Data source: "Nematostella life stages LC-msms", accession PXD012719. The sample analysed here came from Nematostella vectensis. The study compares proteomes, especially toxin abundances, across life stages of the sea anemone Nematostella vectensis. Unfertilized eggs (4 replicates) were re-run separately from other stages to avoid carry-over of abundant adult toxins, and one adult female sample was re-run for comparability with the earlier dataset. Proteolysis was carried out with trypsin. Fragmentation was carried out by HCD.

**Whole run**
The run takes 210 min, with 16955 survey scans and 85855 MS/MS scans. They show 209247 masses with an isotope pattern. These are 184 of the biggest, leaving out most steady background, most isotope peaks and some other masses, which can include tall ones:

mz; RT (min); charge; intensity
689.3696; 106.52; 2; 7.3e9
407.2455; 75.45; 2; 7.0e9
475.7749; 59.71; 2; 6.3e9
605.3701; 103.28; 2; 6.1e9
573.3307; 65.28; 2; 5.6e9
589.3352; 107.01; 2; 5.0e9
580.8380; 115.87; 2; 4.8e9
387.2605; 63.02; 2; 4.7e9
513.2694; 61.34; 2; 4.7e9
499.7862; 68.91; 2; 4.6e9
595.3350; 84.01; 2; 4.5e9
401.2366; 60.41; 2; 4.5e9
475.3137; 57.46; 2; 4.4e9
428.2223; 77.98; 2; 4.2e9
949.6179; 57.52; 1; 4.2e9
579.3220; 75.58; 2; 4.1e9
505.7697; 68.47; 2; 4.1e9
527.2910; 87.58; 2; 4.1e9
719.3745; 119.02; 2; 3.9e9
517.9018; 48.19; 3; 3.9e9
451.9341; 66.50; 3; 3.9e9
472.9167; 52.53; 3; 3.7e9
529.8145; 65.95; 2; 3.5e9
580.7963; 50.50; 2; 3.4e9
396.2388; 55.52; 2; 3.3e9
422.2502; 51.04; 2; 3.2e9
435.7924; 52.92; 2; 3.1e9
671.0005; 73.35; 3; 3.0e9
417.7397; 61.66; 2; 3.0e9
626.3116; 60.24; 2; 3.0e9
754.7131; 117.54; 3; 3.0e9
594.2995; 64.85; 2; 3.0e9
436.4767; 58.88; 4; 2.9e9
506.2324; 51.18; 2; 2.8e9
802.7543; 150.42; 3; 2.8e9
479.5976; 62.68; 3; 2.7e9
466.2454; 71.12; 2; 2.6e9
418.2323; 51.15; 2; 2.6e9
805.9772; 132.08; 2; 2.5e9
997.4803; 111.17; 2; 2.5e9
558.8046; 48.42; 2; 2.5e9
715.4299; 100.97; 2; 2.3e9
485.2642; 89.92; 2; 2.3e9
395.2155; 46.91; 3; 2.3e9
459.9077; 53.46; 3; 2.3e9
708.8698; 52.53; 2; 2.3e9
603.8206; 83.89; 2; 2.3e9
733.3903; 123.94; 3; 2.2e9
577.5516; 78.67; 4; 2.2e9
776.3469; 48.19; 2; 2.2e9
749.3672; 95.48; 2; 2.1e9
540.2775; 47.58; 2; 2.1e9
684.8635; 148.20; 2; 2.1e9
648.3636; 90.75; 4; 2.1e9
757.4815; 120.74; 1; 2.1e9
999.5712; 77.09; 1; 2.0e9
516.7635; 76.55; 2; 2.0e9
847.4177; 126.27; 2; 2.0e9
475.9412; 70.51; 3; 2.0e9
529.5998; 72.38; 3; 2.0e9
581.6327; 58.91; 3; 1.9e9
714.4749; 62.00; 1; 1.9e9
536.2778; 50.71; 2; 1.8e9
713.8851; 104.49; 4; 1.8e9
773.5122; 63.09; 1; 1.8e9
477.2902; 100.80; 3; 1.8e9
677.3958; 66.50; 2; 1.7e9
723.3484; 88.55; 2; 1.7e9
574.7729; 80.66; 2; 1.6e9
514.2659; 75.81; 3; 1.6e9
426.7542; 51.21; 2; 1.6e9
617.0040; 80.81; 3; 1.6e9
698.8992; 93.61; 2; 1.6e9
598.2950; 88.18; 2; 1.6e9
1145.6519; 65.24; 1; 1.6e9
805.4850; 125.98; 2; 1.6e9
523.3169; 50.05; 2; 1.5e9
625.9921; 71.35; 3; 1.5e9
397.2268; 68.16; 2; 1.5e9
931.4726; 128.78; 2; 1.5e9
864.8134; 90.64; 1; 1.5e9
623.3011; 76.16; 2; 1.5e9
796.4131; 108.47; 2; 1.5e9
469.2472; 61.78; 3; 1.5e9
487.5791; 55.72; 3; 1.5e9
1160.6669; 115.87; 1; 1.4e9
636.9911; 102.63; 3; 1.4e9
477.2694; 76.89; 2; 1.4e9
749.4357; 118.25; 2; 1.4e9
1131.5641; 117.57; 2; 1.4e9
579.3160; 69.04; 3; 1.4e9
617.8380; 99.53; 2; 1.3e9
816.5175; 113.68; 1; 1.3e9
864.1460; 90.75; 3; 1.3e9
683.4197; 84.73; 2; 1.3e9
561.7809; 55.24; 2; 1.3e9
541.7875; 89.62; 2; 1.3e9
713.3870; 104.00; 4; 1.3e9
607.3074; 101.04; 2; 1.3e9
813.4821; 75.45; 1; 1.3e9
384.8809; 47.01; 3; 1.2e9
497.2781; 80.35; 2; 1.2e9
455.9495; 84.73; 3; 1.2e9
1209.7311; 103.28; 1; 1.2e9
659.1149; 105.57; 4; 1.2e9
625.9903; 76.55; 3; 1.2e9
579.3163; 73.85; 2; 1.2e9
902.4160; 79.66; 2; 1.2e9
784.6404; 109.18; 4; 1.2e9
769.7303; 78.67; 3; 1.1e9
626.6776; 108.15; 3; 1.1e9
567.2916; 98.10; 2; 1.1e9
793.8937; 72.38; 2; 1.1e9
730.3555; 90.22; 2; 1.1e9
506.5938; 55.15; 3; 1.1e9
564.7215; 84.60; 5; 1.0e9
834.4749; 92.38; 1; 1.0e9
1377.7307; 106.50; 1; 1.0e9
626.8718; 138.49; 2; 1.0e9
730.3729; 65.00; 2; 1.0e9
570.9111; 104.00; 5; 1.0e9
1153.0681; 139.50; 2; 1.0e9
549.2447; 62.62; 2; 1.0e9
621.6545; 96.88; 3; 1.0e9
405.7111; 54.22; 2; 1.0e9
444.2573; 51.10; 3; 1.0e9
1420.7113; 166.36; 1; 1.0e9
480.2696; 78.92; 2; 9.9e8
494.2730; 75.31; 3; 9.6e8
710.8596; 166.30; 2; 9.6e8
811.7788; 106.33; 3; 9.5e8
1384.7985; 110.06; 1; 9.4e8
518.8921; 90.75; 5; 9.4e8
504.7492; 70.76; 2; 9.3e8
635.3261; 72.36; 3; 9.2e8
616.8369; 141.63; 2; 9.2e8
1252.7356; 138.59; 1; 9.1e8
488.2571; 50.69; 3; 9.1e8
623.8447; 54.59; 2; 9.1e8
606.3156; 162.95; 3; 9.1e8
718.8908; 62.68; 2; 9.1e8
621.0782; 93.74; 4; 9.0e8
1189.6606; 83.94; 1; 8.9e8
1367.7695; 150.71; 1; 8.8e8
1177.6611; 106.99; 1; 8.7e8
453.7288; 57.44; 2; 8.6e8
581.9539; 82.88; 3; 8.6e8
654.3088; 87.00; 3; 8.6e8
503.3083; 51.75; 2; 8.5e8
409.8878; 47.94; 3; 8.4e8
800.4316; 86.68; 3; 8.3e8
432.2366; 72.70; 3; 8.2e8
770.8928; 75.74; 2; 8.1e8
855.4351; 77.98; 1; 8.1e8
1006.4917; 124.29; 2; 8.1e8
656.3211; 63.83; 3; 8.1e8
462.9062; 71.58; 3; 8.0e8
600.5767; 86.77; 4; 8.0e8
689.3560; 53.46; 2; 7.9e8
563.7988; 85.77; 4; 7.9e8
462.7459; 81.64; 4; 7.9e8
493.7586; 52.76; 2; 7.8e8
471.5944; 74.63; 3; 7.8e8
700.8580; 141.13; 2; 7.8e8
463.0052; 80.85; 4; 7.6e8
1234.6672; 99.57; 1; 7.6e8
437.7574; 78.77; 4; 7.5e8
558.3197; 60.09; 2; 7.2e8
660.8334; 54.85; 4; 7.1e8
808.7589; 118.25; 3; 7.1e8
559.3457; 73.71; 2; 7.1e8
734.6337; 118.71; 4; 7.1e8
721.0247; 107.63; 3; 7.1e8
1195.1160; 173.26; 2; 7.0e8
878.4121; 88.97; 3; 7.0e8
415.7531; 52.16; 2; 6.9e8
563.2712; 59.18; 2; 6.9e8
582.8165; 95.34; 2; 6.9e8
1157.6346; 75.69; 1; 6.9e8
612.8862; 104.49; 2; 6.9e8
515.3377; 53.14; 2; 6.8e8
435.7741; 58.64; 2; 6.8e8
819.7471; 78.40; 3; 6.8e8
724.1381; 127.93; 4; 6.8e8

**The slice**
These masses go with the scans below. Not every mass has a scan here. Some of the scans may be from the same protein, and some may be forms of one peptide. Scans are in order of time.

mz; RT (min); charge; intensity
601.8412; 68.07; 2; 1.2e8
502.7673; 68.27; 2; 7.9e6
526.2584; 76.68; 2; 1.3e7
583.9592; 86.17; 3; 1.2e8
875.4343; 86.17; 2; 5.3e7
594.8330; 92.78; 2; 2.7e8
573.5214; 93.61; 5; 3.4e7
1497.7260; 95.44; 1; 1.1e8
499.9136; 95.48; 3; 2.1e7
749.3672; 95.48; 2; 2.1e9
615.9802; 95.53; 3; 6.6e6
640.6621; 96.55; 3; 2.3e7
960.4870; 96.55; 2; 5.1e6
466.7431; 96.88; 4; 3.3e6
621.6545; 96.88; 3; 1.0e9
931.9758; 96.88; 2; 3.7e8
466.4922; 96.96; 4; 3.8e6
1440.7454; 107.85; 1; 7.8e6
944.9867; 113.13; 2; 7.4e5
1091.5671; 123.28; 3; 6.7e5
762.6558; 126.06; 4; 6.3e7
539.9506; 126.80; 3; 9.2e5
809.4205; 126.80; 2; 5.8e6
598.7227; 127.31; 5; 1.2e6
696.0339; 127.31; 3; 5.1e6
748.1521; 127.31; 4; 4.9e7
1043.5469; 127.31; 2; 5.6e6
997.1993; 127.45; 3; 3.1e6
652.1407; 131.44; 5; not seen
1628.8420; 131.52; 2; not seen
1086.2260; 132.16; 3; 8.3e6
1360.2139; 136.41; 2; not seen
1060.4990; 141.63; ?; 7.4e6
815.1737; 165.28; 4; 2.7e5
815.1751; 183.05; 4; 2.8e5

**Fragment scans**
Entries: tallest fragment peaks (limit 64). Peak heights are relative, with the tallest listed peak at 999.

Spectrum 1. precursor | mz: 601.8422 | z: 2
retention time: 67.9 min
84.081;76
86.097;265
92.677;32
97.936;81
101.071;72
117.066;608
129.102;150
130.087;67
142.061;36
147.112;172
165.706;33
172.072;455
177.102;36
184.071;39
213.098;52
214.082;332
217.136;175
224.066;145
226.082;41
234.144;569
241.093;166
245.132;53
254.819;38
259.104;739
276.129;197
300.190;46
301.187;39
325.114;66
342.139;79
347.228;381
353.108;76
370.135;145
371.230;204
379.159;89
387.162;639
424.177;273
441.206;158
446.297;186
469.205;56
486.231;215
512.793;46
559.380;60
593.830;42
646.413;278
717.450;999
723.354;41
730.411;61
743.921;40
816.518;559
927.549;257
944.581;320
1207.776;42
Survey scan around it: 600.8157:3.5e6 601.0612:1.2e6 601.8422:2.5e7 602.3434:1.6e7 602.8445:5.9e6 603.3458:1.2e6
Possible sequences:
1. [+57.0215]-SNQVASLVISK 70%
What each peak is: 147.112 = y1, 234.144 = y2, 347.228 = y3, 446.297 = y4, 559.380 = y5, 646.413 = y6, 717.450 = y7, 816.518 = y8, 944.581 = y9, 259.104 = b2, 387.162 = b3, 486.231 = b4, 129.102 = y1-H2O, 130.087 = y1-NH3, 927.549 = y9-NH3, 241.093 = b2-H2O, 370.135 = b3-NH3, 469.205 = b4-NH3, 117.066 = a1, 300.190 = int(SLV), 371.230 = int(VASL), 84.081 = imm K-NH3, 86.097 = imm L/I, 101.071 = imm Q

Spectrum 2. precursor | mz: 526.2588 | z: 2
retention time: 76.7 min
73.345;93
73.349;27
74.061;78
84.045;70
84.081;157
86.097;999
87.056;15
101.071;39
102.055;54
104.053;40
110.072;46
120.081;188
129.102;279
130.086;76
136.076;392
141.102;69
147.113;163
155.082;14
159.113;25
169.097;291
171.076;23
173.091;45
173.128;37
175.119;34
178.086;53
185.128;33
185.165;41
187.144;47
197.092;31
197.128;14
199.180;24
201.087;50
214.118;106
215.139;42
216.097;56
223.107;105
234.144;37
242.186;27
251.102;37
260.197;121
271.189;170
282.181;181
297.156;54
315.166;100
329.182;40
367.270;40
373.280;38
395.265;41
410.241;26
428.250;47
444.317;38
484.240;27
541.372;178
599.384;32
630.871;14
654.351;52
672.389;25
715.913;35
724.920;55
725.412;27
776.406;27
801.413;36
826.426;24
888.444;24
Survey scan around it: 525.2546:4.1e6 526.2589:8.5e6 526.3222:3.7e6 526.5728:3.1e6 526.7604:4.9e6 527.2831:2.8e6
Possible sequences:
1. YSFGLSYSK 85%
What each peak is: 147.113 = y1, 234.144 = y2, 484.240 = y4, 654.351 = y6, 801.413 = y7, 888.444 = y8, 251.102 = b2, 129.102 = y1-H2O, 130.086 = y1-NH3, 223.107 = a2, 84.081 = imm K-NH3, 86.097 = imm L/I, 120.081 = imm F, 136.076 = imm Y

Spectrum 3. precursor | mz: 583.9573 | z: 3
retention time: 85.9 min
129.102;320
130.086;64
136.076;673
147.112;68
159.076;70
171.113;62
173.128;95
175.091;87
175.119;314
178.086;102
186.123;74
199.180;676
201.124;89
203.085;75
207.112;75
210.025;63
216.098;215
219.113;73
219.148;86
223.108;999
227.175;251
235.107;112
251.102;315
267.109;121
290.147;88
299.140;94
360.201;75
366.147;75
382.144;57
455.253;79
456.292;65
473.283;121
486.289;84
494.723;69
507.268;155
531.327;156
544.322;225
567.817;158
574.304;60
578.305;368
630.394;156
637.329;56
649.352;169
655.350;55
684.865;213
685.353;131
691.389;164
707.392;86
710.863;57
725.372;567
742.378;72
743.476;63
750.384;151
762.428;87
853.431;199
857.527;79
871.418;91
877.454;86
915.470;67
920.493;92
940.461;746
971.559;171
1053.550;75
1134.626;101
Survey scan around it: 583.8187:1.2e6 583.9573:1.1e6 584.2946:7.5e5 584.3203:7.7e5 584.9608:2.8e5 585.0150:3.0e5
Possible sequences:
1. SYMAYYNNLVLKDR 99%
What each peak is: 175.119 = y1, 290.147 = y2, 531.327 = y4, 630.394 = y5, 743.476 = y6, 857.527 = y7, 971.559 = y8, 486.289 = y8^2+, 1134.626 = y9, 567.817 = y9^2+, 649.352 = y10^2+, 684.865 = y11^2+, 750.384 = y12^2+, 251.102 = b2, 382.144 = b3, 223.108 = a2, 366.147 = int(YMA), 136.076 = imm Y

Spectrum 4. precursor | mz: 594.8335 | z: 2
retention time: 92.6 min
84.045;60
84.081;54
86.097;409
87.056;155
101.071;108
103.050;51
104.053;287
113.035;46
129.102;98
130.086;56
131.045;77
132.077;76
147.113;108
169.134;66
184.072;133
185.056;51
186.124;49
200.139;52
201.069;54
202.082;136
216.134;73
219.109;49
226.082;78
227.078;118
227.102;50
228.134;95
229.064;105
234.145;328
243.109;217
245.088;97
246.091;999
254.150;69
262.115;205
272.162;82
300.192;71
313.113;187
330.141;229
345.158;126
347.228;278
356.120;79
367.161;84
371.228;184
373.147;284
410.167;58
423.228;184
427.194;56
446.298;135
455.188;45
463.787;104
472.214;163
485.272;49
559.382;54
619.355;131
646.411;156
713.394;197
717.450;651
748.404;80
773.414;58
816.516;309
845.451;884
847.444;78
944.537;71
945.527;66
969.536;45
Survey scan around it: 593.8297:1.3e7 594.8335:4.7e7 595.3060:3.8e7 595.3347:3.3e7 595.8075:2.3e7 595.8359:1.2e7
Possible sequences:
1. [+43.0058]-SNQVASLVISK 75%
What each peak is: 147.113 = y1, 234.145 = y2, 347.228 = y3, 446.298 = y4, 559.382 = y5, 646.411 = y6, 717.450 = y7, 816.516 = y8, 131.045 = b1, 245.088 = b2, 373.147 = b3, 472.214 = b4, 129.102 = y1-H2O, 130.086 = y1-NH3, 216.134 = y2-H2O, 463.787 = y9-H2O^2+, 227.078 = b2-H2O, 356.120 = b3-NH3, 455.188 = b4-NH3, 103.050 = a1, 254.150 = int(ASL-H2O), 272.162 = int(ASL), 300.192 = int(SLV), 371.228 = int(VASL), 84.045 = imm Q-NH3, 84.081 = imm K-NH3, 86.097 = imm L/I, 87.056 = imm N, 101.071 = imm Q

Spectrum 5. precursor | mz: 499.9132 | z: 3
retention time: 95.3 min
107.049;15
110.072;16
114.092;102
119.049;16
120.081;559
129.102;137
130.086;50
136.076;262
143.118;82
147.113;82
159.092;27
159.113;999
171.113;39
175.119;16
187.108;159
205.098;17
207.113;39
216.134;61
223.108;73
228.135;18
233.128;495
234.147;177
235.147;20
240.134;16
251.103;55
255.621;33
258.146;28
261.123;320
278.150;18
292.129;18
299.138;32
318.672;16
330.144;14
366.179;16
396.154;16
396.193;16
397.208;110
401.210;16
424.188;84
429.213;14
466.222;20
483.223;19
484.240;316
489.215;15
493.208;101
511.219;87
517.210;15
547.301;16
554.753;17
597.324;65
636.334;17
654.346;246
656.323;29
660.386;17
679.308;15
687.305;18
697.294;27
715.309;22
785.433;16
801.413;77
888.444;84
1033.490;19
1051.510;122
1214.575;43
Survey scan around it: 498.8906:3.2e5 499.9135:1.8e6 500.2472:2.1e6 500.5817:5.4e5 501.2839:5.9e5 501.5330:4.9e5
Compared with scan 2, this peptide measures about 446.21 Da heavier. Shared peaks include that scan's y1, y2, y4, y6, y7 and y8.
Possible sequences:
1. SVPYYSFGLSYSK 99%
What each peak is: 147.113 = y1, 234.147 = y2, 397.208 = y3, 484.240 = y4, 597.324 = y5, 654.346 = y6, 801.413 = y7, 401.210 = y7^2+, 888.444 = y8, 1051.510 = y9, 1214.575 = y10, 656.323 = y11^2+, 187.108 = b2, 129.102 = y1-H2O, 130.086 = y1-NH3, 216.134 = y2-H2O, 636.334 = y6-H2O, 318.672 = y6-H2O^2+, 1033.490 = y9-H2O, 429.213 = b4-H2O, 679.308 = b6-H2O, 159.113 = a2, 143.118 = int(GL-CO), 171.113 = int(GL), 205.098 = int(FG), 223.108 = int(YS-CO), 233.128 = int(PY-CO), 240.134 = int(GLS-H2O), 251.103 = int(YS), 258.146 = int(GLS), 261.123 = int(PY), 292.129 = int(SFG), 424.188 = int(PYY), 511.219 = int(PYYS), 715.309 = int(PYYSFG), 120.081 = imm F, 136.076 = imm Y

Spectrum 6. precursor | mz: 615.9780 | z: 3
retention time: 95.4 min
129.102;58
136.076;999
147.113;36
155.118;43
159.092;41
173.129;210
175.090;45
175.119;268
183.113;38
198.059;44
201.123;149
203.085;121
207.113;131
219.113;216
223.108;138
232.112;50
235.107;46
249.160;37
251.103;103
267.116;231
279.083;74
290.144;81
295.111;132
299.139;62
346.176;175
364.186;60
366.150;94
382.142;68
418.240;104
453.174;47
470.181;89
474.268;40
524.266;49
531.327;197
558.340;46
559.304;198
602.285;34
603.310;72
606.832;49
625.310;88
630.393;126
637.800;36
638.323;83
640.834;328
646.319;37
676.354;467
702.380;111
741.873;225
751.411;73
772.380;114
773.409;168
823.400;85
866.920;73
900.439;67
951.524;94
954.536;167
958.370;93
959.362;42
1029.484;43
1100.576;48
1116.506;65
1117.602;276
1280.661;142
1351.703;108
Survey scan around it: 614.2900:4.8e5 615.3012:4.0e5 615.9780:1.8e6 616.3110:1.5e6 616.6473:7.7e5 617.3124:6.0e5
Possible sequences:
1. LSYMAYYN[-17.0265]NLVLKDR 35%
2. LSYMAYYNN[-17.0265]LVLKDR 35%
The doubt is over which residue is modified.
What each peak is under the best match: 175.119 = y1, 290.144 = y2, 418.240 = y3, 531.327 = y4, 630.393 = y5, 954.536 = y8, 1117.602 = y9, 559.304 = y9^2+, 1280.661 = y10, 640.834 = y10^2+, 1351.703 = y11, 676.354 = y11^2+, 741.873 = y12^2+, 823.400 = y13^2+, 866.920 = y14^2+, 201.123 = b2, 364.186 = b3, 1100.576 = y9-NH3, 183.113 = b2-H2O, 346.176 = b3-H2O, 173.129 = a2, 175.090 = int(MA-CO), 203.085 = int(MA), 207.113 = int(AY-CO), 223.108 = int(SY-CO), 235.107 = int(AY), 251.103 = int(SY), 267.116 = int(YM-CO), 295.111 = int(YM), 366.150 = int(YMA), 382.142 = int(SYM), 136.076 = imm Y

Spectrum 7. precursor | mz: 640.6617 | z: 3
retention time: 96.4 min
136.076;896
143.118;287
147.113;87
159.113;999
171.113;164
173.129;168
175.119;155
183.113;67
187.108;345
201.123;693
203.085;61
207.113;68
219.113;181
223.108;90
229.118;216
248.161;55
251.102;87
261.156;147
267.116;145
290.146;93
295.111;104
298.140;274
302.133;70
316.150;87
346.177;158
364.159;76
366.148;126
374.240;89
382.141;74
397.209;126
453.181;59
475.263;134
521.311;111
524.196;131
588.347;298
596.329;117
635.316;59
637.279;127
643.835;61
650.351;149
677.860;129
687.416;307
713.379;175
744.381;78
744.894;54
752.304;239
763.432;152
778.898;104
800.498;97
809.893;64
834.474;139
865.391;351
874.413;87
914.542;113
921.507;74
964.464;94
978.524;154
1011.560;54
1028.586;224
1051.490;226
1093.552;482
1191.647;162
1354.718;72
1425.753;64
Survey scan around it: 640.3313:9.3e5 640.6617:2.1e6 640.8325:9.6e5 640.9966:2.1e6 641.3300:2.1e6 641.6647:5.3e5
Against scan 3, the neutral mass is about 170.11 Da heavier. Recurring here: scan 3's y1 and y2. Moved by the same mass: that scan's y5 to 800.498 (y6 here).
Possible sequences:
1. LSYMAYYNNLVLK[+57.0215]DR 90%
What each peak is: 175.119 = y1, 290.146 = y2, 475.263 = y3, 588.347 = y4, 687.416 = y5, 800.498 = y6, 914.542 = y7, 1028.586 = y8, 1191.647 = y9, 596.329 = y9^2+, 1354.718 = y10, 677.860 = y10^2+, 1425.753 = y11, 713.379 = y11^2+, 778.898 = y12^2+, 201.123 = b2, 1011.560 = y8-NH3, 183.113 = b2-H2O, 346.177 = b3-H2O, 173.129 = a2, 366.148 = int(YMA), 382.141 = int(SYM), 453.181 = int(SYMA), 136.076 = imm Y

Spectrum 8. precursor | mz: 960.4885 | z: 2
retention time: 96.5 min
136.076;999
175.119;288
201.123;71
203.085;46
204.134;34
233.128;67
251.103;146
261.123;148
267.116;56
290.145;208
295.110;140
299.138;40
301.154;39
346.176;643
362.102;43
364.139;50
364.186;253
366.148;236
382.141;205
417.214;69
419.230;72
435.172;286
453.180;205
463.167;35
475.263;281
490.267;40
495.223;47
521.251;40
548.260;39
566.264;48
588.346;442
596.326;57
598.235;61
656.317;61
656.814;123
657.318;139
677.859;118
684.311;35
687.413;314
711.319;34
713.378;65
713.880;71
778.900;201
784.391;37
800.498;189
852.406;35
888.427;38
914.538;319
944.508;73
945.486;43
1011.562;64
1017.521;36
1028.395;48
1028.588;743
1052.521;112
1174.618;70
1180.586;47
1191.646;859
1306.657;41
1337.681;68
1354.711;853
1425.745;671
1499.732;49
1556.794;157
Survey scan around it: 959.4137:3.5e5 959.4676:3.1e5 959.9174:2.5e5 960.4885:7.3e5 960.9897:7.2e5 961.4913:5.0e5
Same neutral mass as scan 7, at another charge and at about the same time. Recurring here: that scan's y8, y9, y9^2+, y10, y10^2+, y11, y11^2+ and y12^2+.
Possible sequences:
1. LSYMAYYNNLVLK[+57.0215]DR 90%
What each peak is: 175.119 = y1, 290.145 = y2, 475.263 = y3, 588.346 = y4, 687.413 = y5, 800.498 = y6, 914.538 = y7, 1028.588 = y8, 1191.646 = y9, 596.326 = y9^2+, 1354.711 = y10, 677.859 = y10^2+, 1425.745 = y11, 713.378 = y11^2+, 1556.794 = y12, 778.900 = y12^2+, 201.123 = b2, 364.186 = b3, 495.223 = b4, 566.264 = b5, 1011.562 = y8-NH3, 1174.618 = y9-NH3, 1337.681 = y10-NH3, 346.176 = b3-H2O, 548.260 = b5-H2O, 711.319 = b6-H2O, 203.085 = int(MA), 251.103 = int(SY), 267.116 = int(YM-CO), 295.110 = int(YM), 366.148 = int(YMA), 382.141 = int(SYM), 453.180 = int(SYMA), 136.076 = imm Y, 713.880 = y11^2+ 13C

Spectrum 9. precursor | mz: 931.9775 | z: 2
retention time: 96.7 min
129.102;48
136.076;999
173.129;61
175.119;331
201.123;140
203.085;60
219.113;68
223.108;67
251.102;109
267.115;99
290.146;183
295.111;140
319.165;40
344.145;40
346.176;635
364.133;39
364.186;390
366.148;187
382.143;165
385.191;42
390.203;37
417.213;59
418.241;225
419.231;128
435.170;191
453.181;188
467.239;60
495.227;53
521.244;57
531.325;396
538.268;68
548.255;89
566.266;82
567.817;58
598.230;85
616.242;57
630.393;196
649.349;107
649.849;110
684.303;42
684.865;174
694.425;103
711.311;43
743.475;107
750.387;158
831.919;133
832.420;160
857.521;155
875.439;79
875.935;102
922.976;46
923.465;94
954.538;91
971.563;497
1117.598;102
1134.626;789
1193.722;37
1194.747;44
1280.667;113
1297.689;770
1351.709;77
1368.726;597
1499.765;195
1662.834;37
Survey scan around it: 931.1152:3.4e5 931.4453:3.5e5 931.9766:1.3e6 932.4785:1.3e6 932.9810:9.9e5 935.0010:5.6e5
Against scan 8, the neutral mass is about 57.02 Da lighter. Shared peaks include that scan's b2, b3, b4, b5, y1 and y2. Shifted by that mass: that scan's y3 to 418.241, y4 to 531.325, y5 to 630.393, y6 to 743.475, y7 to 857.521.
Possible sequences:
1. LSYMAYYNNLVLKDR 99%
What each peak is: 175.119 = y1, 290.146 = y2, 418.241 = y3, 531.325 = y4, 630.393 = y5, 743.475 = y6, 857.521 = y7, 971.563 = y8, 1134.626 = y9, 567.817 = y9^2+, 1297.689 = y10, 649.349 = y10^2+, 1368.726 = y11, 684.865 = y11^2+, 1499.765 = y12, 750.387 = y12^2+, 1662.834 = y13, 831.919 = y13^2+, 875.439 = y14^2+, 201.123 = b2, 364.186 = b3, 495.227 = b4, 566.266 = b5, 954.538 = y8-NH3, 1117.598 = y9-NH3, 1280.667 = y10-NH3, 1351.709 = y11-NH3, 346.176 = b3-H2O, 548.255 = b5-H2O, 711.311 = b6-H2O, 173.129 = a2, 538.268 = a5, 922.976 = precursor-H2O^2+, 923.465 = precursor-NH3^2+, 203.085 = int(MA), 223.108 = int(SY-CO), 251.102 = int(SY), 267.115 = int(YM-CO), 295.111 = int(YM), 364.133 = int(SYM-H2O), 366.148 = int(YMA), 382.143 = int(SYM), 453.181 = int(SYMA), 136.076 = imm Y, 649.849 = y10^2+ 13C, 832.420 = y13^2+ 13C, 875.935 = y14^2+ 13C

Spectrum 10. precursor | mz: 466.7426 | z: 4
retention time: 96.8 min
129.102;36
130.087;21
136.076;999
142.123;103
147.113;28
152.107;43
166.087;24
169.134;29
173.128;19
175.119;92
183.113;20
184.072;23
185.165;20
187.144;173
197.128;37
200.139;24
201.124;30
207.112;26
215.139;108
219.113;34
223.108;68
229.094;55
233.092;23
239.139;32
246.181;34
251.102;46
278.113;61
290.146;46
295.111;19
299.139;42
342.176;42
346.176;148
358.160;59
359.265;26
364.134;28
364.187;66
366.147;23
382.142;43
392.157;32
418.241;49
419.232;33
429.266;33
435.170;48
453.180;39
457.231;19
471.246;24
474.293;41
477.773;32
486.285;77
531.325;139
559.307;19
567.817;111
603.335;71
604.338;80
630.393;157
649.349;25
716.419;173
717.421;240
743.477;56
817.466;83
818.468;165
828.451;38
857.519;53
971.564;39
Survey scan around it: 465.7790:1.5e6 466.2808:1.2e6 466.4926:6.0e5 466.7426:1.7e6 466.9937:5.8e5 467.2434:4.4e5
Possible sequences:
1. LSYMAYYNNLVLKDR isolated at M+1 99%
What each peak is: 175.119 = y1, 290.146 = y2, 418.241 = y3, 531.325 = y4, 630.393 = y5, 743.477 = y6, 857.519 = y7, 429.266 = y7^2+, 971.564 = y8, 486.285 = y8^2+, 567.817 = y9^2+, 649.349 = y10^2+, 201.124 = b2, 364.187 = b3, 477.773 = y8-NH3^2+, 559.307 = y9-NH3^2+, 183.113 = b2-H2O, 346.176 = b3-H2O, 173.128 = a2, 223.108 = int(SY-CO), 229.094 = int(NN), 233.092 = int(SY-H2O), 251.102 = int(SY), 278.113 = int(YN), 295.111 = int(YM), 342.176 = int(NNL), 364.134 = int(SYM-H2O), 366.147 = int(YMA), 382.142 = int(SYM), 392.157 = int(YNN), 453.180 = int(SYMA), 136.076 = imm Y

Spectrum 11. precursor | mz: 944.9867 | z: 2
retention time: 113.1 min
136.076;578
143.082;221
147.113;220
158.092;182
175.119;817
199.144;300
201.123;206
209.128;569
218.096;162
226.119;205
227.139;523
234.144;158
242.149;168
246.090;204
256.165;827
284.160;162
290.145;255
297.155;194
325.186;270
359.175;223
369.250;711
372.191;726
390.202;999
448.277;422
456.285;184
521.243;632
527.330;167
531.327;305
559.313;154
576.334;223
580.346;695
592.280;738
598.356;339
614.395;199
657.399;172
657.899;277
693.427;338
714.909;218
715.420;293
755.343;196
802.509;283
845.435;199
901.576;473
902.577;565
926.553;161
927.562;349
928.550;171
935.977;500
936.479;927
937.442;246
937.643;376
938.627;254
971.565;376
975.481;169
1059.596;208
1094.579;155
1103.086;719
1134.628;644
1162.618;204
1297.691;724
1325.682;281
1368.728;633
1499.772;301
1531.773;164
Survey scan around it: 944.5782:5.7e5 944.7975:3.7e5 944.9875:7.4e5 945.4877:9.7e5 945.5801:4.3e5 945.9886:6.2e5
Against scan 9, the neutral mass is about 26.02 Da heavier. Shared peaks include that scan's y1, y2, y4, y8, y9, y10, y11 and y12. Moved by the same mass: that scan's b2 to 227.139, b3 to 390.202, b4 to 521.243, b5 to 592.280.
Possible sequences:
1. [+26.0157]-LSYMAYYNNLVLKDR 90%
What each peak is: 175.119 = y1, 290.145 = y2, 531.327 = y4, 971.565 = y8, 1134.628 = y9, 1297.691 = y10, 1368.728 = y11, 1499.772 = y12, 227.139 = b2, 390.202 = b3, 521.243 = b4, 592.280 = b5, 755.343 = b6, 158.092 = y1-NH3, 209.128 = b2-H2O, 372.191 = b3-H2O, 199.144 = a2, 935.977 = precursor-H2O^2+, 936.479 = precursor-NH3^2+, 456.285 = int(VLKD), 136.076 = imm Y

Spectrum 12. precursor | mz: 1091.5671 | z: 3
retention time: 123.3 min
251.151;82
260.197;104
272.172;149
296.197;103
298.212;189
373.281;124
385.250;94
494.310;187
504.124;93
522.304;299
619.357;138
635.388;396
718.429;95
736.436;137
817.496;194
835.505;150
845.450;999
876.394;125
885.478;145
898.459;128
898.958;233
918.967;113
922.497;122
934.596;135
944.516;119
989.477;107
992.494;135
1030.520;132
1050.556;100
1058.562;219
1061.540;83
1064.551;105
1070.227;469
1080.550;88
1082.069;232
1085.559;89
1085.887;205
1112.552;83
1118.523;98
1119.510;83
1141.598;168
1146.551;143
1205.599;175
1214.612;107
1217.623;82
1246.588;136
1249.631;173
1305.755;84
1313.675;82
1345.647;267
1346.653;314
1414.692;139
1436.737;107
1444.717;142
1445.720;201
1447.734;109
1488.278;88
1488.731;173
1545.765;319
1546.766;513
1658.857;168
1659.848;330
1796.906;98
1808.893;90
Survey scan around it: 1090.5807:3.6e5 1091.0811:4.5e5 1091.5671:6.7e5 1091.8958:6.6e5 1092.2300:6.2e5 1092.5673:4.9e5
Possible sequences:
1. LAIFSDKFQTGLDLEFNKM[+15.9949]NVPESFLPR 90%
What each peak is: 272.172 = y2, 385.250 = y3, 619.357 = y5, 845.450 = y7, 944.516 = y8, 1058.562 = y9, 1205.599 = y10, 1447.734 = y12, 918.967 = y15^2+, 1061.540 = y18^2+, 1249.631 = y21^2+, 1313.675 = y22^2+, 1414.692 = y24^2+, 992.494 = y25^3+, 298.212 = b3, 922.497 = b8, 1050.556 = b9, 1436.737 = b13, 1214.612 = b21^2+, 1444.717 = b25^2+, 1141.598 = y10-CH4SO, 1659.848 = y14-CH4SO, 1217.623 = y21-CH4SO^2+, 1808.893 = b16-NH3, 1070.227 = precursor-CH4SO^3+, 1085.559 = precursor-H2O^3+, 1085.887 = precursor-NH3^3+

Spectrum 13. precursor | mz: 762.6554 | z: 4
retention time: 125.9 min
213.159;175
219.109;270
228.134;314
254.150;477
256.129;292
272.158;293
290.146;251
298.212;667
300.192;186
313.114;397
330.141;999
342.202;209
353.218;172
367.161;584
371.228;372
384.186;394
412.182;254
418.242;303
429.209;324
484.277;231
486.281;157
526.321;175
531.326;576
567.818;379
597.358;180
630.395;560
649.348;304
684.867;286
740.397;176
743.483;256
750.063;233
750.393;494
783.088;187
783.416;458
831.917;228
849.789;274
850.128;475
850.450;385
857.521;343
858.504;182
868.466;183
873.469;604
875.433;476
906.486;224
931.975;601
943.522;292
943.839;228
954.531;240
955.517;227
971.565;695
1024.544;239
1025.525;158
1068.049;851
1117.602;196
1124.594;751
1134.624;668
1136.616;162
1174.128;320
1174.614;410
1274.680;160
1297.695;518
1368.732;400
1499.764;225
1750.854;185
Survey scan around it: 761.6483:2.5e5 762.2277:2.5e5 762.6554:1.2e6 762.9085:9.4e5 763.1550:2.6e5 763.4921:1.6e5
Compared with scan 9, the neutral mass is about 1184.65 Da heavier. Recurring here: scan 9's y10, y10^2+, y11, y11^2+, y12, y12^2+, y13^2+ and y14^2+.
Possible sequences:
1. SNQVASLVISK[+58.0055]LSYMAYYNNLVLKDR 70%
What each peak is: 290.146 = y2, 418.242 = y3, 531.326 = y4, 630.395 = y5, 743.483 = y6, 857.521 = y7, 971.565 = y8, 486.281 = y8^2+, 1134.624 = y9, 567.818 = y9^2+, 1297.695 = y10, 649.348 = y10^2+, 1368.732 = y11, 684.867 = y11^2+, 1499.764 = y12, 750.393 = y12^2+, 831.917 = y13^2+, 875.433 = y14^2+, 931.975 = y15^2+, 1174.614 = y19^2+, 783.416 = y19^3+, 1274.680 = y21^2+, 850.128 = y21^3+, 330.141 = b3, 429.209 = b4, 954.531 = y8-NH3, 1117.602 = y9-NH3, 313.114 = b3-NH3, 412.182 = b4-NH3, 213.159 = int(LV), 228.134 = int(QV), 300.192 = int(K[+58.0055]L), 371.228 = int(VASL)

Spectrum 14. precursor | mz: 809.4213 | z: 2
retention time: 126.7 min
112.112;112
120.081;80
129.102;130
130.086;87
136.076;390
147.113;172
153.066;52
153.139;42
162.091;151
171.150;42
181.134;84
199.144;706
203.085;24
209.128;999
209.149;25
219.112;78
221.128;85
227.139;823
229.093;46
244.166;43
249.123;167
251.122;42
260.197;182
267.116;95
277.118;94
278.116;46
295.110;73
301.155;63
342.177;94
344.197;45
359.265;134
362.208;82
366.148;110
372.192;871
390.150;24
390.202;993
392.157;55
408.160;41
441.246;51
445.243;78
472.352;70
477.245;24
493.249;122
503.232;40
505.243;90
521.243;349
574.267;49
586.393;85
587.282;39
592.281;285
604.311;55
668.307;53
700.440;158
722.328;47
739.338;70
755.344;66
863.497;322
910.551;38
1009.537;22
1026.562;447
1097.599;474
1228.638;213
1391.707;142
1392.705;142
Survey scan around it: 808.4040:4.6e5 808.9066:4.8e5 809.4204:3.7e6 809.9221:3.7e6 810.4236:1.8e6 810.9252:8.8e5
Relative to scan 11, this peptide measures about 271.13 Da lighter. The peaks in common include that scan's b2, b3, b4, b5 and b6. Moved by the same mass: scan 11's y4 to 260.197 (y2 here), y8 to 700.440 (y6 here), y9 to 863.497 (y7 here), y10 to 1026.562 (y8 here), y11 to 1097.599 (y9 here).
Possible sequences:
1. [+26.0157]-LSYMAYYNNLVLK 85%
What each peak is: 147.113 = y1, 260.197 = y2, 359.265 = y3, 472.352 = y4, 586.393 = y5, 700.440 = y6, 863.497 = y7, 1026.562 = y8, 1097.599 = y9, 1228.638 = y10, 1391.707 = y11, 227.139 = b2, 390.202 = b3, 521.243 = b4, 592.281 = b5, 755.344 = b6, 129.102 = y1-H2O, 130.086 = y1-NH3, 1009.537 = y8-NH3, 209.128 = b2-H2O, 372.192 = b3-H2O, 503.232 = b4-H2O, 574.267 = b5-H2O, 112.112 = a1, 199.144 = a2, 362.208 = a3, 493.249 = a4, 203.085 = int(MA), 229.093 = int(NN), 267.116 = int(YM-CO), 295.110 = int(YM), 342.177 = int(NNL), 366.148 = int(YMA), 392.157 = int(YNN), 441.246 = int(NNLV), 505.243 = int(YNNL), 136.076 = imm Y, 1392.705 = y11 13C

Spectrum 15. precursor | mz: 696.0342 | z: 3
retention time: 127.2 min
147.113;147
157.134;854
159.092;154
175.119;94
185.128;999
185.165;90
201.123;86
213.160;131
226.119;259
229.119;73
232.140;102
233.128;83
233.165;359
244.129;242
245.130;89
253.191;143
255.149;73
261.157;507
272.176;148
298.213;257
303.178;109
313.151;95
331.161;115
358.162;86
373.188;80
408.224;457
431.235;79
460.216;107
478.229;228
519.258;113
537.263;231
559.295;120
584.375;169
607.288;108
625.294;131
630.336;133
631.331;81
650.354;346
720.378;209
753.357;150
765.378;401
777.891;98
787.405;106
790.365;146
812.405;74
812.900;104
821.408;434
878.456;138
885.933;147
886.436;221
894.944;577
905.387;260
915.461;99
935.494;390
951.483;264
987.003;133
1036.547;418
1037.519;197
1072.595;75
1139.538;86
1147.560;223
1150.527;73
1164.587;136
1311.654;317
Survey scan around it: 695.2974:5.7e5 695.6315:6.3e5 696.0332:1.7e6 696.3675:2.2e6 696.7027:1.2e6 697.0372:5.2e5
Relative to scan 12, the neutral mass is about 1186.60 Da lighter. Recurring here: that scan's b3. Shifted by that mass, divided by the ion's charge: scan 12's y22^2+ to 720.378 (y12^2+ here), y24^2+ to 821.408 (y14^2+ here).
Possible sequences:
1. LAIFSDKFQTGLDLEFNK 99%
What each peak is: 147.113 = y1, 261.157 = y2, 408.224 = y3, 537.263 = y4, 650.354 = y5, 765.378 = y6, 878.456 = y7, 935.494 = y8, 1164.587 = y10, 1311.654 = y11, 720.378 = y12^2+, 777.891 = y13^2+, 821.408 = y14^2+, 894.944 = y15^2+, 951.483 = y16^2+, 987.003 = y17^2+, 185.128 = b2, 298.213 = b3, 244.129 = y2-NH3, 519.258 = y4-H2O, 1147.560 = y10-NH3, 812.405 = y14-H2O^2+, 812.900 = y14-NH3^2+, 885.933 = y15-H2O^2+, 886.436 = y15-NH3^2+, 157.134 = a2, 201.123 = int(LD-CO), 229.119 = int(LD), 313.151 = int(SDK-H2O), 331.161 = int(SDK), 358.162 = int(DLE), 478.229 = int(FSDK)

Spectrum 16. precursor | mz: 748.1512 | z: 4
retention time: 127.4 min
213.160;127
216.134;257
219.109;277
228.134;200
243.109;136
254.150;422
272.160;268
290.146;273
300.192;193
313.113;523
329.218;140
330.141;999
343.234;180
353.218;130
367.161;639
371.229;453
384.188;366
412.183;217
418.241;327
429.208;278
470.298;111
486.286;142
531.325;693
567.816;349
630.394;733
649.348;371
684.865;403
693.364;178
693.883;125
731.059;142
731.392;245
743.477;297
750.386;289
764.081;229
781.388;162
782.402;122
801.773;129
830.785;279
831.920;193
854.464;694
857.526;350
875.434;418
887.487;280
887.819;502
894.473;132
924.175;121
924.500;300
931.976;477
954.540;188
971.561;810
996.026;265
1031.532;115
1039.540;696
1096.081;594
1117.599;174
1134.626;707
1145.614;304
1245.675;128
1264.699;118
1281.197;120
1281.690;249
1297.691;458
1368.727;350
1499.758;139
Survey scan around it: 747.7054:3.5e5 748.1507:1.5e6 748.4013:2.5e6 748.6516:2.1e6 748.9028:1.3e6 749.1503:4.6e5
Relative to scan 9, the neutral mass is about 1126.64 Da heavier. Shared peaks include that scan's y10, y10^2+, y11, y11^2+, y12, y12^2+, y13^2+ and y14^2+.
Possible sequences:
1. SNQVASLVISKLSYMAYYNNLVLKDR 99%
What each peak is: 290.146 = y2, 418.241 = y3, 531.325 = y4, 630.394 = y5, 743.477 = y6, 857.526 = y7, 971.561 = y8, 486.286 = y8^2+, 1134.626 = y9, 567.816 = y9^2+, 1297.691 = y10, 649.348 = y10^2+, 1368.727 = y11, 684.865 = y11^2+, 1499.758 = y12, 750.386 = y12^2+, 831.920 = y13^2+, 875.434 = y14^2+, 931.976 = y15^2+, 996.026 = y16^2+, 1039.540 = y17^2+, 693.364 = y17^3+, 1096.081 = y18^2+, 731.059 = y18^3+, 1145.614 = y19^2+, 764.081 = y19^3+, 801.773 = y20^3+, 1245.675 = y21^2+, 830.785 = y21^3+, 1281.197 = y22^2+, 854.464 = y22^3+, 887.487 = y23^3+, 330.141 = b3, 429.208 = b4, 954.540 = y8-NH3, 1117.599 = y9-NH3, 313.113 = b3-NH3, 412.183 = b4-NH3, 782.402 = b8-NH3, 213.160 = int(LV), 216.134 = int(SK), 228.134 = int(QV), 243.109 = int(NQ), 254.150 = int(ASL-H2O), 272.160 = int(ASL), 300.192 = int(SLV), 329.218 = int(ISK), 371.229 = int(VASL), 731.392 = y18^3+ 13C, 887.819 = y23^3+ 13C, 1281.690 = y22^2+ 13C

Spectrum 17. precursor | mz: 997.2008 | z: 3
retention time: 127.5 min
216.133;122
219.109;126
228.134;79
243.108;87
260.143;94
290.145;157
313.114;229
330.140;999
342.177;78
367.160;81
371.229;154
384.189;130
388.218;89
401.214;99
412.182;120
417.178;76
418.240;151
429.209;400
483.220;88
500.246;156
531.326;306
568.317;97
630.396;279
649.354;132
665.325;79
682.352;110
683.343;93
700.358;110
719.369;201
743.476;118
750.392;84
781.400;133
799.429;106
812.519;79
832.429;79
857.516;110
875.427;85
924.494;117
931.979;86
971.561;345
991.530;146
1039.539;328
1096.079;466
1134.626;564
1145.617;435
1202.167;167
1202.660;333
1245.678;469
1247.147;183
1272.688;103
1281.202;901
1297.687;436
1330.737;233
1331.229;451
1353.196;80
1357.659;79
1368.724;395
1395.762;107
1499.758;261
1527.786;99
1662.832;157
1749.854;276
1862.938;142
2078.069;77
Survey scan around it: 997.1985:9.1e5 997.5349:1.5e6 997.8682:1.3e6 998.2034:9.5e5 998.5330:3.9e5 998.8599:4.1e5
Same neutral mass as scan 16, in a different charge state and at about the same time. Shared peaks include that scan's y12^2+, y14^2+, y15^2+, y17^2+, y18^2+, y19^2+, y21^2+ and y22^2+.
Possible sequences:
1. SNQVASLVISKLSYMAYYNNLVLKDR 99%
What each peak is: 290.145 = y2, 418.240 = y3, 531.326 = y4, 630.396 = y5, 743.476 = y6, 857.516 = y7, 971.561 = y8, 1134.626 = y9, 1297.687 = y10, 649.354 = y10^2+, 1368.724 = y11, 1499.758 = y12, 750.392 = y12^2+, 1662.832 = y13, 1749.854 = y14, 875.427 = y14^2+, 1862.938 = y15, 931.979 = y15^2+, 2078.069 = y17, 1039.539 = y17^2+, 1096.079 = y18^2+, 1145.617 = y19^2+, 1202.167 = y20^2+, 1245.678 = y21^2+, 1281.202 = y22^2+, 1330.737 = y23^2+, 330.140 = b3, 429.209 = b4, 500.246 = b5, 700.358 = b7, 799.429 = b8, 401.214 = y3-NH3, 1272.688 = y22-NH3^2+, 313.114 = b3-NH3, 412.182 = b4-NH3, 483.220 = b5-NH3, 682.352 = b7-H2O, 683.343 = b7-NH3, 991.530 = precursor-NH3^3+, 216.133 = int(SK), 228.134 = int(QV), 243.108 = int(NQ), 342.177 = int(NQV), 371.229 = int(VASL), 1202.660 = y20^2+ 13C, 1331.229 = y23^2+ 13C

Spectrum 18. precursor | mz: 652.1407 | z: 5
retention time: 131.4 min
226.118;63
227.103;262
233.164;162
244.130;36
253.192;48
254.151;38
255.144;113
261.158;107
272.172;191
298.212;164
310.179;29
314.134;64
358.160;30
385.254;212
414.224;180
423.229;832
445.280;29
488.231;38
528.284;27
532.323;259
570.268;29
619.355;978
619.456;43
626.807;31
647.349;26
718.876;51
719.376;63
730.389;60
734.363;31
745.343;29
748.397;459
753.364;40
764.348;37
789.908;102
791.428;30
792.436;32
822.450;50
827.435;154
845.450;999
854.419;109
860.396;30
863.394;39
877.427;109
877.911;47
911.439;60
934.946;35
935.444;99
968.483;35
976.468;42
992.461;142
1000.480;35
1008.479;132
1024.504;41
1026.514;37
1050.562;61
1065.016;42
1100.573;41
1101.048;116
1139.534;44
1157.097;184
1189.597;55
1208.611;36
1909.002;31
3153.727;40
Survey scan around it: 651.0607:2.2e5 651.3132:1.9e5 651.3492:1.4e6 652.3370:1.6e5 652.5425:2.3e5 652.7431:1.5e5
Against scan 12, this peptide measures about 16.01 Da lighter. Shared peaks include that scan's b3, b9, y2, y3, y5 and y7. Shifted by that mass: scan 12's y10 to 1189.597.
Possible sequences:
1. LAIFSDKFQTGLDLEFNKMNVPESFLPR 99%
What each peak is: 272.172 = y2, 385.254 = y3, 619.355 = y5, 310.179 = y5^2+, 748.397 = y6, 845.450 = y7, 423.229 = y7^2+, 1189.597 = y10, 789.908 = y13^2+, 854.419 = y14^2+, 968.483 = y16^2+, 298.212 = b3, 445.280 = b4, 532.323 = b5, 647.349 = b6, 1050.562 = b9, 1208.611 = b11, 718.876 = b13^2+, 1157.097 = b20^2+, 255.144 = y2-NH3, 730.389 = y6-H2O, 827.435 = y7-H2O, 414.224 = y7-H2O^2+, 227.103 = int(PE), 233.164 = int(IF-CO), 244.130 = int(DK), 261.158 = int(IF), 314.134 = int(PES), 358.160 = int(DLE), 488.231 = int(NKMN), 719.376 = b13^2+ 13C

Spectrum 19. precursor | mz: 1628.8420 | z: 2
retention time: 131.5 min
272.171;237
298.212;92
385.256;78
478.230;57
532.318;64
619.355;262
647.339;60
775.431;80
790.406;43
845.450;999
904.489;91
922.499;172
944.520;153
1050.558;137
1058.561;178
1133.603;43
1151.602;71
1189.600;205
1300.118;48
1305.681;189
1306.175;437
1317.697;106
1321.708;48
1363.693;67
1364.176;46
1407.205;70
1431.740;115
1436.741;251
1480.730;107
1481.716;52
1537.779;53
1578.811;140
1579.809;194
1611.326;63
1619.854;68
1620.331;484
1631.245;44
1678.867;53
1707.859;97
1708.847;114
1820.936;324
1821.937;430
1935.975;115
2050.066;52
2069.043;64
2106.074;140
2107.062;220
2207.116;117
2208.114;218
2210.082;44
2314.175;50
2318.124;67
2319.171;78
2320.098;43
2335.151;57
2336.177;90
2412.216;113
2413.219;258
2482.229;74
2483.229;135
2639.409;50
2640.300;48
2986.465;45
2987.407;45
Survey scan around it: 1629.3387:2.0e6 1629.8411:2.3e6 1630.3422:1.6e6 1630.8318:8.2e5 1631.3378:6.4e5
The same neutral mass as scan 18, in a different charge state and at about the same time. Recurring here: that scan's b5, b6, b9, y2, y3, y5, y7 and y10.
Possible sequences:
1. LAIFSDKFQTGLDLEFNKMNVPESFLPR 99%
What each peak is: 272.171 = y2, 385.256 = y3, 619.355 = y5, 845.450 = y7, 944.520 = y8, 1058.561 = y9, 1189.600 = y10, 1317.697 = y11, 1431.740 = y12, 1578.811 = y13, 1707.859 = y14, 1820.936 = y15, 1935.975 = y16, 2106.074 = y18, 2207.116 = y19, 2335.151 = y20, 2482.229 = y21, 1305.681 = y22^2+, 298.212 = b3, 532.318 = b5, 647.339 = b6, 775.431 = b7, 922.499 = b8, 1050.558 = b9, 1151.602 = b10, 1321.708 = b12, 1436.741 = b13, 1678.867 = b15, 2412.216 = b21, 2318.124 = y20-NH3, 904.489 = b8-H2O, 1133.603 = b10-H2O, 2050.066 = b18-H2O, 1620.331 = precursor-NH3^2+, 478.230 = int(FSDK), 1306.175 = y22^2+ 13C, 1579.809 = y13 13C, 1821.937 = y15 13C, 2107.062 = y18 13C, 2208.114 = y19 13C, 2413.219 = b21 13C, 2483.229 = y21 13C

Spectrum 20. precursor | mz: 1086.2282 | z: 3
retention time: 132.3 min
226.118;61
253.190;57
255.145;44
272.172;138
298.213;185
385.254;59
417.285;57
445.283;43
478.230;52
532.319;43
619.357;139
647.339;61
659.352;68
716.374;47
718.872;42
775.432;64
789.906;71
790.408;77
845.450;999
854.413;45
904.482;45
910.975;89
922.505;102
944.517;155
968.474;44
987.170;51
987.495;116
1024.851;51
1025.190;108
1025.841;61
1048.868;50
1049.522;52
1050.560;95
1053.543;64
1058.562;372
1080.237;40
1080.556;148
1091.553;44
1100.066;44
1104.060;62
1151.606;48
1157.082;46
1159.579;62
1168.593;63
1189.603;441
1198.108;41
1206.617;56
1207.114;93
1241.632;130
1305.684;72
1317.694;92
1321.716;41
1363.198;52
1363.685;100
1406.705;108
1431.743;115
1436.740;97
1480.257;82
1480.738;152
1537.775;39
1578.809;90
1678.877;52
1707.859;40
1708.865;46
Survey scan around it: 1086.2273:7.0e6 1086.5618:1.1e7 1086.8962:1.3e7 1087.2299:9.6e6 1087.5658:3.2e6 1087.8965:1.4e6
Same neutral mass as scan 18, in a different charge state. Shared peaks include scan 18's b20^2+, y2, y3, y5, y7, y10, y13^2+ and y16^2+.
Possible sequences:
1. LAIFSDKFQTGLDLEFNKMNVPESFLPR 99%
What each peak is: 272.172 = y2, 385.254 = y3, 619.357 = y5, 845.450 = y7, 944.517 = y8, 1058.562 = y9, 1189.603 = y10, 1317.694 = y11, 659.352 = y11^2+, 1431.743 = y12, 716.374 = y12^2+, 1578.809 = y13, 789.906 = y13^2+, 1707.859 = y14, 910.975 = y15^2+, 968.474 = y16^2+, 1053.543 = y18^2+, 1104.060 = y19^2+, 1241.632 = y21^2+, 1305.684 = y22^2+, 1406.705 = y24^2+, 1480.257 = y25^2+, 1024.851 = y26^3+, 298.213 = b3, 445.283 = b4, 532.319 = b5, 647.339 = b6, 775.432 = b7, 922.505 = b8, 1050.560 = b9, 1151.606 = b10, 1321.716 = b12, 1436.740 = b13, 718.872 = b13^2+, 1678.877 = b15, 1100.066 = b19^2+, 1157.082 = b20^2+, 1206.617 = b21^2+, 1363.198 = b24^2+, 255.145 = y2-NH3, 1159.579 = y20-NH3^2+, 904.482 = b8-H2O, 1091.553 = b19-NH3^2+, 1198.108 = b21-NH3^2+, 417.285 = a4, 1080.237 = precursor-H2O^3+, 1080.556 = precursor-NH3^3+, 478.230 = int(FSDK), 790.408 = y13^2+ 13C, 1025.190 = y26^3+ 13C, 1207.114 = b21^2+ 13C, 1708.865 = y14 13C

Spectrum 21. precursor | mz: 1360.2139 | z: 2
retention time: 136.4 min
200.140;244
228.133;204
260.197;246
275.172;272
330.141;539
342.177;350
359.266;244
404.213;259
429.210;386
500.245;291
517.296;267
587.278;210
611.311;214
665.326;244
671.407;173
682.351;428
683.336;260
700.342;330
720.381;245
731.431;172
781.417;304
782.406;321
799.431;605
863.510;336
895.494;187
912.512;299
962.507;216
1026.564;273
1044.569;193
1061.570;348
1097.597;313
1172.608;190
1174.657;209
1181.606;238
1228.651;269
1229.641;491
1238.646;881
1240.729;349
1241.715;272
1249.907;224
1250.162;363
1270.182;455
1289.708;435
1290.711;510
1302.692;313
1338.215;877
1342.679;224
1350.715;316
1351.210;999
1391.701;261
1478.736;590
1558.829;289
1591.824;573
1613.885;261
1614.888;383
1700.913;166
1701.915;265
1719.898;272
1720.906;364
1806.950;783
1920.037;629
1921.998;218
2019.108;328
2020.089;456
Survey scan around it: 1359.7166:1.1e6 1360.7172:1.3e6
Possible sequences:
1. SNQVASLVISKLSYMAYYNNLVLK isolated at M+1 90%
What each peak is: 260.197 = y2, 359.266 = y3, 863.510 = y7, 1026.564 = y8, 1097.597 = y9, 1228.651 = y10, 1391.701 = y11, 1478.736 = y12, 1591.824 = y13, 1719.898 = y14, 1806.950 = y15, 1920.037 = y16, 2019.108 = y17, 330.141 = b3, 429.210 = b4, 500.245 = b5, 587.278 = b6, 799.431 = b8, 912.512 = b9, 1240.729 = b12, 1701.915 = y14-H2O, 682.351 = b7-H2O, 683.336 = b7-NH3, 781.417 = b8-H2O, 782.406 = b8-NH3, 895.494 = b9-NH3, 1350.715 = precursor-H2O^2+, 1351.210 = precursor-NH3^2+, 200.140 = int(QV-CO), 228.133 = int(QV), 342.177 = int(NQV), 1720.906 = y14 13C

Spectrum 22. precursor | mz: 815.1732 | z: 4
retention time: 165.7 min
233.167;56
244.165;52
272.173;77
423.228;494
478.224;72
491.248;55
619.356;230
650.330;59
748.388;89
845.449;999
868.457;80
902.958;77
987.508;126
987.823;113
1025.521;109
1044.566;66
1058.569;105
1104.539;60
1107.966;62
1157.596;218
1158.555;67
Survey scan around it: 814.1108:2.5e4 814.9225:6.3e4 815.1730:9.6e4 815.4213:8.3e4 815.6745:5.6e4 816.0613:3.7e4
Possible sequences:
1. LAIFSDKFQTGLDLEFNKMNVPESFLPR isolated at M+1 50%
2. LAIFSDKFQTGLDLEFN[+0.9840]KMNVPESFLPR 5%
Either deamidation, or the instrument picked a heavier isotope.
What each peak is under the best match: 272.173 = y2, 619.356 = y5, 748.388 = y6, 845.449 = y7, 423.228 = y7^2+, 1058.569 = y9, 1025.521 = b18-H2O^2+

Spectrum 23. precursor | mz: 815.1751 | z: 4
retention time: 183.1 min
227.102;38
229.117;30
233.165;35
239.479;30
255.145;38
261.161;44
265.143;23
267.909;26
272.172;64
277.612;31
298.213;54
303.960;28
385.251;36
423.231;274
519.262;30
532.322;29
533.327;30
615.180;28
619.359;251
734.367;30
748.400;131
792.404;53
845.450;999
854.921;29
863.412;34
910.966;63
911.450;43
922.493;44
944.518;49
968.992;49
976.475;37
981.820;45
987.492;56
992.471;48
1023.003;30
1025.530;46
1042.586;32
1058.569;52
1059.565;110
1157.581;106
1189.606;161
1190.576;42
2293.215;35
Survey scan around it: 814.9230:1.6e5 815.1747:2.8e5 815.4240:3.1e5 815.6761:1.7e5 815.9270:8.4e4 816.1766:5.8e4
Relative to scan 19, this peptide measures about 1.00 Da heavier. Recurring here: that scan's b8, y2, y3, y5, y7, y8, y9 and y10.
Possible sequences:
1. LAIFSDKFQTGLDLEFN[+0.9840]KMNVPESFLPR 55%
2. LAIFSDKFQTGLDLEFNKMNVPESFLPR isolated at M+1 20%
3. LAIFSDKFQTGLDLEFNKMN[+0.9840]VPESFLPR 5%
What each peak is under the best match: 272.172 = y2, 385.251 = y3, 619.359 = y5, 748.400 = y6, 845.450 = y7, 423.231 = y7^2+, 944.518 = y8, 1058.569 = y9, 1189.606 = y10, 854.921 = y14^2+, 911.450 = y15^2+, 968.992 = y16^2+, 1025.530 = y17^2+, 987.492 = y25^3+, 298.213 = b3, 532.322 = b5, 922.493 = b8, 1157.581 = b20^2+, 255.145 = y2-NH3, 227.102 = int(PE), 229.117 = int(LD), 233.165 = int(IF-CO), 261.161 = int(IF)

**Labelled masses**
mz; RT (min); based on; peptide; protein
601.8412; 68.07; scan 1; [+57.0215]-SNQVASLVISK (uncertain); Vitellogenin (A7S177), if the peptide is right
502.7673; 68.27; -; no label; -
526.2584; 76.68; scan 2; YSFGLSYSK; Vitellogenin (A7S177)
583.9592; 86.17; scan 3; SYMAYYNNLVLKDR; Vitellogenin (A7S177)
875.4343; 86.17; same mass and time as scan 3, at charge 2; SYMAYYNNLVLKDR; Vitellogenin (A7S177)
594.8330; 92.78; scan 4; [+43.0058]-SNQVASLVISK (uncertain); Vitellogenin (A7S177), if the peptide is right
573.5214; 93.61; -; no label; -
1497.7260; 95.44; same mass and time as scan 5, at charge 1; SVPYYSFGLSYSK; Vitellogenin (A7S177)
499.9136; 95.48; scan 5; SVPYYSFGLSYSK; Vitellogenin (A7S177)
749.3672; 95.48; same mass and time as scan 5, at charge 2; SVPYYSFGLSYSK; Vitellogenin (A7S177)
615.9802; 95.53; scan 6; LSYMAYYN[-17.0265]NLVLKDR (only a guess); Vitellogenin (A7S177), if the peptide is right
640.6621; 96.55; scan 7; LSYMAYYNNLVLK[+57.0215]DR; Vitellogenin (A7S177)
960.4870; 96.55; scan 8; LSYMAYYNNLVLK[+57.0215]DR; Vitellogenin (A7S177)
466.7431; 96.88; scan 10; LSYMAYYNNLVLKDR isolated at M+1; Vitellogenin (A7S177)
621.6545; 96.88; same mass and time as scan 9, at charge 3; LSYMAYYNNLVLKDR; Vitellogenin (A7S177)
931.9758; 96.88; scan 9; LSYMAYYNNLVLKDR; Vitellogenin (A7S177)
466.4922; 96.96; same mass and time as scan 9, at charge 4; LSYMAYYNNLVLKDR; Vitellogenin (A7S177)
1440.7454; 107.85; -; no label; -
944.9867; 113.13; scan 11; [+26.0157]-LSYMAYYNNLVLKDR; Vitellogenin (A7S177)
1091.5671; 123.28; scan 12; LAIFSDKFQTGLDLEFNKM[+15.9949]NVPESFLPR; Vitellogenin (A7S177)
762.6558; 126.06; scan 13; SNQVASLVISK[+58.0055]LSYMAYYNNLVLKDR (uncertain); Vitellogenin (A7S177), if the peptide is right
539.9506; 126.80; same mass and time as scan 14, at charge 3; [+26.0157]-LSYMAYYNNLVLK; Vitellogenin (A7S177)
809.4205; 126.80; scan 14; [+26.0157]-LSYMAYYNNLVLK; Vitellogenin (A7S177)
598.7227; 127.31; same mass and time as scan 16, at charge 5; SNQVASLVISKLSYMAYYNNLVLKDR; Vitellogenin (A7S177)
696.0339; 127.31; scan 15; LAIFSDKFQTGLDLEFNK; Vitellogenin (A7S177)
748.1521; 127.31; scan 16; SNQVASLVISKLSYMAYYNNLVLKDR; Vitellogenin (A7S177)
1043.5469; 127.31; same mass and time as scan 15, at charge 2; LAIFSDKFQTGLDLEFNK; Vitellogenin (A7S177)
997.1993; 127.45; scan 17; SNQVASLVISKLSYMAYYNNLVLKDR; Vitellogenin (A7S177)
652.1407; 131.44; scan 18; LAIFSDKFQTGLDLEFNKMNVPESFLPR; Vitellogenin (A7S177)
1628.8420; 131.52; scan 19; LAIFSDKFQTGLDLEFNKMNVPESFLPR; Vitellogenin (A7S177)
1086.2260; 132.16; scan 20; LAIFSDKFQTGLDLEFNKMNVPESFLPR; Vitellogenin (A7S177)
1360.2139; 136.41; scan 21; SNQVASLVISKLSYMAYYNNLVLK isolated at M+1; Vitellogenin (A7S177)
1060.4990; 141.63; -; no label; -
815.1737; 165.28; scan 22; LAIFSDKFQTGLDLEFNKMNVPESFLPR isolated at M+1 (only a guess); Vitellogenin (A7S177), if the peptide is right
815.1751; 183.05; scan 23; LAIFSDKFQTGLDLEFN[+0.9840]KMNVPESFLPR (uncertain); Vitellogenin (A7S177), if the peptide is right

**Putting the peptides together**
- Scans 2, 3, 5, 7, 8, 9, 10, 11, 12, 14, 15, 16, 17, 18, 19, 20 and 21: 9 peptides of Vitellogenin (NEMVEDRAFT_v1g205229, A7S177). These scans cover residues 666-691, 701-713 and 717-744 of its 1488 residues. Scans 1, 4, 6, 13, 22 and 23 may belong here too.